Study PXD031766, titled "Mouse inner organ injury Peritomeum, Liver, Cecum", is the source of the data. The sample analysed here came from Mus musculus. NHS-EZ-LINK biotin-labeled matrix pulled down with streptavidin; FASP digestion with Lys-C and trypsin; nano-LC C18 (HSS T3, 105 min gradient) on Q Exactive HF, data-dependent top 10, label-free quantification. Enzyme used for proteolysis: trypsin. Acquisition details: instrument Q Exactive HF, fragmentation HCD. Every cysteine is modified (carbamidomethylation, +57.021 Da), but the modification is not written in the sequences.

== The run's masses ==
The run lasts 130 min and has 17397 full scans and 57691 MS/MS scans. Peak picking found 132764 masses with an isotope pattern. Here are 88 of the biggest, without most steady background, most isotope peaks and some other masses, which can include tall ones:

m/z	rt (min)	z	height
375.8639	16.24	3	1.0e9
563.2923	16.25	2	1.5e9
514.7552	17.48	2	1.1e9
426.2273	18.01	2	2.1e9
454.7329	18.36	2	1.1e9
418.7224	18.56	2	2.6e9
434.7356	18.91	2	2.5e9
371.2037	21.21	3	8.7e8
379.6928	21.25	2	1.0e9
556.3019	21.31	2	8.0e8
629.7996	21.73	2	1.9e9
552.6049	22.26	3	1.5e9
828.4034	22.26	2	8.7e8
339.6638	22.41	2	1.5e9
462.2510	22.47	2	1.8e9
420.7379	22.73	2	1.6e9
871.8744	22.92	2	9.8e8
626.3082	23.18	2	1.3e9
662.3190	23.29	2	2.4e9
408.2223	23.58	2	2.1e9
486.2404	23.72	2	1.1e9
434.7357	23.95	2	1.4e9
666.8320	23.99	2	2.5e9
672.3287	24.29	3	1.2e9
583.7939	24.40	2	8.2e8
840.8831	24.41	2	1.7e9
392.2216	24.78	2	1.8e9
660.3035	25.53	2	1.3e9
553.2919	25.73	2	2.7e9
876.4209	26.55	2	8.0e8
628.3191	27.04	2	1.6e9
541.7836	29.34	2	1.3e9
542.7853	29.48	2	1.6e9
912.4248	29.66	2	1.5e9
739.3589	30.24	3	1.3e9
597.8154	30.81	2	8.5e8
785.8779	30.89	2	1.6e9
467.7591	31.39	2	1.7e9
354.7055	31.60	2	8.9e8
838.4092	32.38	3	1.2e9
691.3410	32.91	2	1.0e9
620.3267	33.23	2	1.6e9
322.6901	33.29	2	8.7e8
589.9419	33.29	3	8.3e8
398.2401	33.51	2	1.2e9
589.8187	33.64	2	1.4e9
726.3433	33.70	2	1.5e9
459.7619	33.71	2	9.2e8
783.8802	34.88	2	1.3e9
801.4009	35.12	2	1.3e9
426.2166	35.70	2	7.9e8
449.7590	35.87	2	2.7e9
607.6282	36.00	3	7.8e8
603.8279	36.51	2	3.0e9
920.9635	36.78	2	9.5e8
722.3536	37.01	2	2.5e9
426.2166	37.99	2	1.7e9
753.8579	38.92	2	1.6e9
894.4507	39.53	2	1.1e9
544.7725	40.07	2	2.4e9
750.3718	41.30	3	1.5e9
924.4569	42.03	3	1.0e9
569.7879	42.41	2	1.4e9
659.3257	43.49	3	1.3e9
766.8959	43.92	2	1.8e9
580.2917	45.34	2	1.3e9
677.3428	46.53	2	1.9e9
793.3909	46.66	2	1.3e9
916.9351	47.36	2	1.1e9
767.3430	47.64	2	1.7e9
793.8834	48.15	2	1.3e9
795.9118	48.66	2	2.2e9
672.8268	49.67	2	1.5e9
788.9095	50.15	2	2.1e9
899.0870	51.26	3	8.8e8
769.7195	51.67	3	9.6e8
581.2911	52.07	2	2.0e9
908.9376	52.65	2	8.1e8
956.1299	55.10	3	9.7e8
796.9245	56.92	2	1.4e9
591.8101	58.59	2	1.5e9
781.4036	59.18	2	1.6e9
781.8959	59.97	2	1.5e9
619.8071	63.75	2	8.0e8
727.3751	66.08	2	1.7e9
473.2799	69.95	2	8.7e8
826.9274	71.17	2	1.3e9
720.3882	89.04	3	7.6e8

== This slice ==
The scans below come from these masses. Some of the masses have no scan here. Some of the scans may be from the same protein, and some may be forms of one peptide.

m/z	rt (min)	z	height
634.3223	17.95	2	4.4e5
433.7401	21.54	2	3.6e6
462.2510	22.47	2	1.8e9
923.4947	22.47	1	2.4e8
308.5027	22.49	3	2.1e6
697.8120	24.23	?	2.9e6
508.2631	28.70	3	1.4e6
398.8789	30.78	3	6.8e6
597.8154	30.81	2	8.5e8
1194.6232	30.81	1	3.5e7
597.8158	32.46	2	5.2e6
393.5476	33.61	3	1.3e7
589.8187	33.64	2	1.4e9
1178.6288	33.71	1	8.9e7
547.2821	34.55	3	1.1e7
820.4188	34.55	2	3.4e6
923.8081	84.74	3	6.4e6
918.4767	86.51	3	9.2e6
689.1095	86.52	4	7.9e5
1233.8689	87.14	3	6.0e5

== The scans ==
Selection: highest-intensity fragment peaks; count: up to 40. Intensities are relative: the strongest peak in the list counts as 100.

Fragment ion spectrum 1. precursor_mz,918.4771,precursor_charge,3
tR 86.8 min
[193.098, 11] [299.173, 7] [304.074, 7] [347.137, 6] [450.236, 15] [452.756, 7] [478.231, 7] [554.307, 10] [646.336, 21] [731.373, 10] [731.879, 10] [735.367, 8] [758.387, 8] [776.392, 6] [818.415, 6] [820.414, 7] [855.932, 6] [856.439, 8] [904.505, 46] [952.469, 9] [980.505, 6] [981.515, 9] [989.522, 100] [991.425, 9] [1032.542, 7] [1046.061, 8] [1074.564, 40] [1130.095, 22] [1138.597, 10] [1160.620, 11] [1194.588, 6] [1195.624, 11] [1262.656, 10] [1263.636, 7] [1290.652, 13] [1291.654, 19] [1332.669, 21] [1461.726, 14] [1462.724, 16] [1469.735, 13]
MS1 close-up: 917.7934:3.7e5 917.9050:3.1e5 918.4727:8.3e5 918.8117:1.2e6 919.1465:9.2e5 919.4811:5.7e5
Call: GYSGLQGLPGLAGLHGDQGAPGPVGPAGPR (prob. 90%)
Source protein: Collagen alpha-2(I) chain (Col1a2, Q01149)
What each peak is: y6 (554.307); y10 (904.505); y10^2 (452.756); y12 +GA (1032.542); y13 +Q (1160.620); y15 +GD (1332.669); y16 +H (1469.735); y16^2 (735.367); y18^2 +GL (820.414); y19^2 +A (855.932); y22^2 +PGL (989.522); y23^2 +L (1046.061); y24^2 +G (1074.564); y25^2 +Q (1138.597); b5 (478.231); b8 +QGL (776.392); y22-H2O^2 (980.505); y25-NH3^2 (1130.095); b4-H2O (347.137); b8-H2O (758.387); b16-NH3 (1461.726); b16-NH3^2 (731.373); a2 (193.098); a5 (450.236); int. GLQ (299.173); b16-NH3^2+i (731.879); y19^2+i (856.439); b16-NH3+i (1462.724)

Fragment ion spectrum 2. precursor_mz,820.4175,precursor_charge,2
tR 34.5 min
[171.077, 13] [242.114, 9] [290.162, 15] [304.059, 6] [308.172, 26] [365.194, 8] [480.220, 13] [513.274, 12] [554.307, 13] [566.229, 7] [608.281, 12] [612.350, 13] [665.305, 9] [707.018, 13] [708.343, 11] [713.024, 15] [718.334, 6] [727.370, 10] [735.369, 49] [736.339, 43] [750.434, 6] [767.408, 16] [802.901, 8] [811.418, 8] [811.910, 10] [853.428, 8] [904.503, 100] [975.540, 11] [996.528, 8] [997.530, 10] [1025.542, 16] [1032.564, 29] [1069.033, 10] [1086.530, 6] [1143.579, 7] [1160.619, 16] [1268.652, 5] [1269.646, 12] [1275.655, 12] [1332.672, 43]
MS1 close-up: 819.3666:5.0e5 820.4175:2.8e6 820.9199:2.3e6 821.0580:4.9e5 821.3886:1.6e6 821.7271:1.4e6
Compared with scan 1, this peptide measures about 1113.59 Da lighter. Recurring here: that scan's y6, y10, y12, y13, y15 and y16^2.
Call: GLHGDQGAPGPVGPAGPR (prob. 99%)
Source protein: Collagen alpha-2(I) chain (Col1a2, Q01149)
What each peak is: y6 (554.307); y8 +PV (750.434); y10 +PG (904.503); y11 +A (975.540); y12 +G (1032.564); y13 +Q (1160.619); y14 +D (1275.655); y15 +G (1332.672); y16^2 +H (735.369); b3 +GLH (308.172); b4 +G (365.194); b5 +D (480.220); b6 +Q (608.281); b7 +G (665.305); b8 +A (736.339); b12 (1086.530); b3-H2O (290.162); b8-H2O (718.334); a8 (708.343); prec-H2O^2 (811.418); prec-NH3^2 (811.910)

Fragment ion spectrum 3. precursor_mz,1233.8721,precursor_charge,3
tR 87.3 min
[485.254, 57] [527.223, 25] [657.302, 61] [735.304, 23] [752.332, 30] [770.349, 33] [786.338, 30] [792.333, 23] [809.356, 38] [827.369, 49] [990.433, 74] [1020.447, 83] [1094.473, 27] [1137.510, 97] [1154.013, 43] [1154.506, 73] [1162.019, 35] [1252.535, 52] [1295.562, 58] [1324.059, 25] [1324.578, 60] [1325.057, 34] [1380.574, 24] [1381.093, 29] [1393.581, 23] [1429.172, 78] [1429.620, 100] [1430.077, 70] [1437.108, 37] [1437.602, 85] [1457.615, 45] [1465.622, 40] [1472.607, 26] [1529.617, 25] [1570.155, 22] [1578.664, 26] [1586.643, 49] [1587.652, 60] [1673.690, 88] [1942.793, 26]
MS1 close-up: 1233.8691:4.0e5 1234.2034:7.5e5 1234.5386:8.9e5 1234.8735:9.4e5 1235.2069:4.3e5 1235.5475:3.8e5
Call: GSQGSQGPAGPP(ox)GP(ox)P(ox)GP(ox)P(ox)GPP(ox)GVSGGGYDFGFEGDFYR (prob. 15%); else GSQGSQGPAGP(ox)P(ox)GP(ox)P(ox)GPP(ox)GPP(ox)GVSGGGYDFGFEGDFYR (prob. 10%)
Too few site-determining ions to place the modification firmly.
Source protein: Collagen alpha-2(I) chain (Col1a2, Q01149), if the peptide is right
What each peak is (top candidate): y3 +FYR (485.254); y5 +GD (657.302); y6 +E (786.338); y8 +GF (990.433); y9 +F (1137.510); y10 +D (1252.535); y12 +GY (1472.607); y13 +G (1529.617); y14 +G (1586.643); y15 +S (1673.690); y18 +P(ox)GV (1942.793); y19^2 +P (1020.447); y22^2 +P(ox)P(ox)G (1162.019); y28^2 (1437.108); y29^2 +G (1465.622); b9 (770.349); b10 +G (827.369); b13 +PP(ox)G (1094.473); b6-H2O (527.223); b9-H2O (752.332); b10-H2O (809.356); y28^2+i (1437.602); y14+i (1587.652)

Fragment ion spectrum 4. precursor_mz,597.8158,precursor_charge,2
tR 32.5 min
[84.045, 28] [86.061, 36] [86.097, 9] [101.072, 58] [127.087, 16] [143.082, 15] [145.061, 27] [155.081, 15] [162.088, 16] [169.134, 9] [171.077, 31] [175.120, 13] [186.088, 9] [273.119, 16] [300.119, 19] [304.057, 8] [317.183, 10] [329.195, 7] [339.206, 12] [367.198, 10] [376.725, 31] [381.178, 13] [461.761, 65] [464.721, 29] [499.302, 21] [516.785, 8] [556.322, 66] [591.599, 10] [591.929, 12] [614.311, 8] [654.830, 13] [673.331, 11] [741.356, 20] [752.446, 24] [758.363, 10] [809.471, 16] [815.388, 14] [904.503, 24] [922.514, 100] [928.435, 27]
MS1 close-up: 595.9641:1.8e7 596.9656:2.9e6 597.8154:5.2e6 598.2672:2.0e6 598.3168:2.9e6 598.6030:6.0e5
Call: SGQP(ox)GPVGPAGVR (prob. 90%)
Source protein: Collagen alpha-2(I) chain (Col1a2, Q01149)
What each peak is: y1 +R (175.120); y5 (499.302); y6 +G (556.322); y8 +PV (752.446); y8^2 (376.725); y9 +G (809.471); y10 +P(ox) (922.514); y10^2 (461.761); b2 +SG (145.061); b3 +Q (273.119); int. GP-CO (127.087); int. P(ox)G-CO (143.082); int. GP (155.081); int. P(ox)G (171.077); int. GQ (186.088); int. P(ox)GPV (367.198); immonium Q-NH3 (84.045); immonium Q (101.072)

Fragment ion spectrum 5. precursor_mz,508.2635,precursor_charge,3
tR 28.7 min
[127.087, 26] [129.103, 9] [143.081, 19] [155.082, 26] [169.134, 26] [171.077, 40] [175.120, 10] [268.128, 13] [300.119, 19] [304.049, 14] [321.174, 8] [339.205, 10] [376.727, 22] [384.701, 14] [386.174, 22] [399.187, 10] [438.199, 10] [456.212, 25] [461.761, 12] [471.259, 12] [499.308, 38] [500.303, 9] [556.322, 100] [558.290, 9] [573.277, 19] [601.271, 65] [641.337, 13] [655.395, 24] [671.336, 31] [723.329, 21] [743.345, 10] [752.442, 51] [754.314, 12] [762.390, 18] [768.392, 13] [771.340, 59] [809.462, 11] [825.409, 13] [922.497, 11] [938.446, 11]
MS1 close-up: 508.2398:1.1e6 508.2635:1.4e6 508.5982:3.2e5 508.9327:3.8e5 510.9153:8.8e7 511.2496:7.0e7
Call: DGRSGQP(ox)GPVGPAGVR (prob. 40%)
Source protein: Collagen alpha-2(I) chain (Col1a2, Q01149), if the peptide is right
What each peak is: y1 +R (175.120); y5 (499.308); y6 +G (556.322); y7 +V (655.395); y8 +P (752.442); y8^2 (376.727); y9 +G (809.462); y10^2 +P(ox) (461.761); b6 (601.271); b8 +P(ox)G (771.340); b8^2 (386.174); b8-NH3 (754.314); a6 (573.277); a8 (743.345); int. GP-CO (127.087); int. P(ox)G-CO (143.081); int. GP (155.082); int. P(ox)G (171.077); int. P(ox)GP (268.128)

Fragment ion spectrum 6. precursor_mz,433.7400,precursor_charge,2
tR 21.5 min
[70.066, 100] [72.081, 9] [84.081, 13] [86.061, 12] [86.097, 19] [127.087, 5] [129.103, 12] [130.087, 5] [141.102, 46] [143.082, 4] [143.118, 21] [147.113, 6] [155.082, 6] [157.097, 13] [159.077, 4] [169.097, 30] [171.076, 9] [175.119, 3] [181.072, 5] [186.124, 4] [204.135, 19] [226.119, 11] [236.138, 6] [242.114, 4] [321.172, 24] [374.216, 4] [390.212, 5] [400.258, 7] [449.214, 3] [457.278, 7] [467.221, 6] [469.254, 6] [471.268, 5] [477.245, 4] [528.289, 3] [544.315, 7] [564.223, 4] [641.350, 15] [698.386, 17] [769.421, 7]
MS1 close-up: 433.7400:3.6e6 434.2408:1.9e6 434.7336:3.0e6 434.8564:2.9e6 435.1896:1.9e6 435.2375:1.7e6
Call: PAGPSGPVGK (prob. 99%)
Source protein: Collagen alpha-2(I) chain (Col1a2, Q01149)
What each peak is: y1 +K (147.113); y2 +G (204.135); y4 +PV (400.258); y5 +G (457.278); y6 +S (544.315); y8 +GP (698.386); y9 +A (769.421); b2 +PA (169.097); b3 +G (226.119); b6 +PSG (467.221); y1-H2O (129.103); y1-NH3 (130.087); y2-H2O (186.124); b6-H2O (449.214); a2 (141.102); int. GP-CO (127.087); int. GP (155.082); int. VG (157.097); int. GPS (242.114); immonium P (70.066); immonium V (72.081); immonium K-NH3 (84.081)

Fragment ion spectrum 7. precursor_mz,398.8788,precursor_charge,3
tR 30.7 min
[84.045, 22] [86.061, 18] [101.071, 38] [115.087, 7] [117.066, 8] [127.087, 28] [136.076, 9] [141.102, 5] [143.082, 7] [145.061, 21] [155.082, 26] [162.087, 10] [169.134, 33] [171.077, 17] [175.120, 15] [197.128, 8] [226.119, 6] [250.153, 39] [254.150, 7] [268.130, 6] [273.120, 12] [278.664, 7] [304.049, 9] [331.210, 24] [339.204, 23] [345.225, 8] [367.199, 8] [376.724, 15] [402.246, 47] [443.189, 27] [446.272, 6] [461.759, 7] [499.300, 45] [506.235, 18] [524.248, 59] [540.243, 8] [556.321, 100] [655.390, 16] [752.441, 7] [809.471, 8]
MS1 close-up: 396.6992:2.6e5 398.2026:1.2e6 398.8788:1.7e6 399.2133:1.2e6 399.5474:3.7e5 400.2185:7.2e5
Same neutral mass as scan 4, in a different charge state, but 2 min earlier. Shared peaks include scan 4's b3, y1, y5, y6, y8, y8^2, y9 and y10^2.
Call: SGQP(ox)GPVGPAGVR (prob. 90%)
Source protein: Collagen alpha-2(I) chain (Col1a2, Q01149)
What each peak is: y1 +R (175.120); y3 +GV (331.210); y4 +A (402.246); y5 +P (499.300); y5^2 (250.153); y6 +G (556.321); y6^2 (278.664); y7 +V (655.390); y8 +P (752.441); y8^2 (376.724); y9 +G (809.471); y10^2 +P(ox) (461.759); b2 +SG (145.061); b3 +Q (273.120); b5 +P(ox)G (443.189); b6 +P (540.243); a2 (117.066); int. GP-CO (127.087); int. P(ox)G-CO (143.082); int. GP (155.082); int. PV-CO (169.134); int. P(ox)G (171.077); int. PV (197.128); int. GPA (226.119); int. GPV (254.150); int. P(ox)GP (268.130); int. P(ox)GPV (367.199); immonium Q-NH3 (84.045); immonium Q (101.071)

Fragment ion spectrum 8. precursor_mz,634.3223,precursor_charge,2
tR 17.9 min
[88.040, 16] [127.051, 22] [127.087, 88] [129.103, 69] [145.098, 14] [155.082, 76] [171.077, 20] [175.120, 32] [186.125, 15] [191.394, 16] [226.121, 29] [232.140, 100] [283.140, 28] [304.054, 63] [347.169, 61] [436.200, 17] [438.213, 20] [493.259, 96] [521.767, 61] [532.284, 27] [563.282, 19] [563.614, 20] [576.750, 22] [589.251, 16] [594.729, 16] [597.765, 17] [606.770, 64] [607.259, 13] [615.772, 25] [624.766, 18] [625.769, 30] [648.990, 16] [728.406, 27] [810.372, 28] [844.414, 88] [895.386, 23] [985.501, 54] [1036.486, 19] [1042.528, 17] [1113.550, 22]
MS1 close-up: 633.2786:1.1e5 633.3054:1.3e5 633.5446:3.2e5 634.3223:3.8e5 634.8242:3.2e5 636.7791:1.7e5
Call: GPAGP(ox)SGPVGKDGR (prob. 70%)
Source protein: Collagen alpha-2(I) chain (Col1a2, Q01149), if the peptide is right
What each peak is: y1 +R (175.120); y2 +G (232.140); y3 +D (347.169); y5 +GK (532.284); y7 +PV (728.406); y10 +P(ox)SG (985.501); y10^2 (493.259); y11 +G (1042.528); y11^2 (521.767); y12 +A (1113.550); b2 +GP (155.082); b3 +A (226.121); b4 +G (283.140); a2 (127.087); int. GP(ox) (171.077); int. GK (186.125); immonium D (88.040)

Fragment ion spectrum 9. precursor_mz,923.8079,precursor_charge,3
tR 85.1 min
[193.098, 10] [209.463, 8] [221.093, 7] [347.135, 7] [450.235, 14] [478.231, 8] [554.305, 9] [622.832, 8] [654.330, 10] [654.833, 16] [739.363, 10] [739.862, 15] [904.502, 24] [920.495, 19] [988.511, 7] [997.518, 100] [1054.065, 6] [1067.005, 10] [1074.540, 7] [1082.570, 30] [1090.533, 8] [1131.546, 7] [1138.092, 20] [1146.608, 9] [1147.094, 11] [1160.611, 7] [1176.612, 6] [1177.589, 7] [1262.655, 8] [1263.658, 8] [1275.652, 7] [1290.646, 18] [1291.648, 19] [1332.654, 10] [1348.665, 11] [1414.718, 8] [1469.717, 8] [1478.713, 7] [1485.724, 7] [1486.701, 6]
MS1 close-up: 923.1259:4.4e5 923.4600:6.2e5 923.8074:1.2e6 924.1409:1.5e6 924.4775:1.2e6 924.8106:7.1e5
Call: GYSGLQGLPGLAGLHGDQGAP(ox)GPVGPAGPR (prob. 30%)
Source protein: Collagen alpha-2(I) chain (Col1a2, Q01149), if the peptide is right
What each peak is: y6 (554.305); y10 (920.495); y13 +QGA (1176.612); y14 +D (1291.648); y15 +G (1348.665); y16 +H (1485.724); y22^2 (997.518); y23^2 +L (1054.065); y24^2 +G (1082.570); y25^2 +Q (1146.608); b2 +GY (221.093); b5 +SGL (478.231); y22-H2O^2 (988.511); y25-NH3^2 (1138.092); b4-H2O (347.135); a2 (193.098); a5 (450.235)

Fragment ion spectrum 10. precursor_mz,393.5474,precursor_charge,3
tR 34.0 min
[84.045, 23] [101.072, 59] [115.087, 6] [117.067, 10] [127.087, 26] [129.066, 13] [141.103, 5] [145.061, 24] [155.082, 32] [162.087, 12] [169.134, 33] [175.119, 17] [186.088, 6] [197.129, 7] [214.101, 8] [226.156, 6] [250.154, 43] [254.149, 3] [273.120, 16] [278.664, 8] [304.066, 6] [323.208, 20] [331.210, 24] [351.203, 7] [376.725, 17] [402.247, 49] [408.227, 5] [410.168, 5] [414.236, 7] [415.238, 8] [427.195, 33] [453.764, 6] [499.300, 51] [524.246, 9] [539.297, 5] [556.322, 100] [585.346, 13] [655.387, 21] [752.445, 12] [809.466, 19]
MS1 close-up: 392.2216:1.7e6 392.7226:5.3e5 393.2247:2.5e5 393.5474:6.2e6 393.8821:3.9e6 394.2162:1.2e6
Compared with scan 7, this peptide measures about 15.99 Da lighter. The peaks in common include scan 7's y5, y5^2, y6, y6^2, y7, y8, y8^2 and y9. Shifted by that mass, divided by the ion's charge: that scan's b5 to 427.195, b6 to 524.246, y10^2 to 453.764.
Call: SGQPGPVGPAGVR (prob. 99%)
Source protein: Collagen alpha-2(I) chain (Col1a2, Q01149)
What each peak is: y1 +R (175.119); y3 +GV (331.210); y4 +A (402.247); y5 +P (499.300); y5^2 (250.154); y6 +G (556.322); y6^2 (278.664); y7 +V (655.387); y8 +P (752.445); y8^2 (376.725); y9 +G (809.466); y10^2 +P (453.764); b2 +SG (145.061); b3 +Q (273.120); b5 +PG (427.195); b6 +P (524.246); y6-NH3 (539.297); b5-NH3 (410.168); a2 (117.067); int. PG-CO (127.087); int. AG (129.066); int. PG (155.082); int. PV-CO (169.134); int. GQ (186.088); int. PV (197.129); int. GPV (254.149); int. PGPV (351.203); int. PGPVG (408.227); immonium Q-NH3 (84.045); immonium Q (101.072)

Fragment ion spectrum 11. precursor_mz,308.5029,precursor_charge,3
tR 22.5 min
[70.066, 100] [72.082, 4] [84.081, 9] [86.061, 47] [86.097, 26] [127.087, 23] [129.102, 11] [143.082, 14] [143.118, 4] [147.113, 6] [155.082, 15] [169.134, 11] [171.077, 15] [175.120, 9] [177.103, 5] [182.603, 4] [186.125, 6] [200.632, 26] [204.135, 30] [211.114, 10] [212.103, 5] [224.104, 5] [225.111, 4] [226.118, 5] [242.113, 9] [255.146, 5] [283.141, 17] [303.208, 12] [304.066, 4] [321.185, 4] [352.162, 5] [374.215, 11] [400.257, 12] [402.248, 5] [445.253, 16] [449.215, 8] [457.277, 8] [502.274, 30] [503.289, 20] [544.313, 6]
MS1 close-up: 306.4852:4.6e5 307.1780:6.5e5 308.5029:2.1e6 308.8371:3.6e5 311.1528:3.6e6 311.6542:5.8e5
Against scan 6, this peptide measures about 57.02 Da heavier. The peaks in common include scan 6's y1, y2, y4, y5 and y6. Moved by the same mass: that scan's b2 to 226.118 (b3 here), b3 to 283.141 (b4 here).
Call: GPAGPSGPVGK (prob. 99%)
Source protein: Collagen alpha-2(I) chain (Col1a2, Q01149)
What each peak is: y1 +K (147.113); y2 +G (204.135); y4 +PV (400.257); y4^2 (200.632); y5 +G (457.277); y6 +S (544.313); y7^2 +P (321.185); b2 +GP (155.082); b3 +A (226.118); b4 +G (283.141); y1-H2O (129.102); y2-H2O (186.125); b6-H2O (449.215); a2 (127.087); a4 (255.146); int. GPS-H2O (224.104); int. GPS (242.113); immonium P (70.066); immonium V (72.082); immonium K-NH3 (84.081)

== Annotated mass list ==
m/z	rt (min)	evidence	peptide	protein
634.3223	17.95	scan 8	GPAGP(ox)SGPVGKDGR (uncertain)	Col1a2, if the peptide is right
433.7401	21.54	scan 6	PAGPSGPVGK	Col1a2
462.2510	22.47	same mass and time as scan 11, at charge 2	GPAGPSGPVGK	Col1a2
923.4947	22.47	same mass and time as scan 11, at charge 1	GPAGPSGPVGK	Col1a2
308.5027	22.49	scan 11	GPAGPSGPVGK	Col1a2
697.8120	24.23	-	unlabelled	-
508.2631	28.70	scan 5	DGRSGQP(ox)GPVGPAGVR (only a guess)	Col1a2, if the peptide is right
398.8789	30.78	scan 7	SGQP(ox)GPVGPAGVR	Col1a2
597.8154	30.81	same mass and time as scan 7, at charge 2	SGQP(ox)GPVGPAGVR	Col1a2
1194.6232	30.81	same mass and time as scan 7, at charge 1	SGQP(ox)GPVGPAGVR	Col1a2
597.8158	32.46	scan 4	SGQP(ox)GPVGPAGVR	Col1a2
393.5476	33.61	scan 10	SGQPGPVGPAGVR	Col1a2
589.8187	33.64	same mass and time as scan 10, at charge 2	SGQPGPVGPAGVR	Col1a2
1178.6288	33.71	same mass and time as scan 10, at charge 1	SGQPGPVGPAGVR	Col1a2
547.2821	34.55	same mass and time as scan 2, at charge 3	GLHGDQGAPGPVGPAGPR	Col1a2
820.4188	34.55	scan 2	GLHGDQGAPGPVGPAGPR	Col1a2
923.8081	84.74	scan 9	GYSGLQGLPGLAGLHGDQGAP(ox)GPVGPAGPR (only a guess)	Col1a2, if the peptide is right
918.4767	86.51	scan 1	GYSGLQGLPGLAGLHGDQGAPGPVGPAGPR	Col1a2
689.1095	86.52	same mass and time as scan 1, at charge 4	GYSGLQGLPGLAGLHGDQGAPGPVGPAGPR	Col1a2
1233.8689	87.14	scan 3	GSQGSQGPAGPP(ox)GP(ox)P(ox)GP(ox)P(ox)GPP(ox)GVSGGGYDFGFEGDFYR (only a guess)	Col1a2, if the peptide is right

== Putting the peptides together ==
- Scans 1, 2, 4, 6, 7, 10 and 11: 5 peptides of Collagen alpha-2(I) chain (Col1a2, Q01149). These scans cover residues 1030-1070 and 1074-1086 of its 1372 residues. Scans 3, 5, 8 and 9 may belong here too.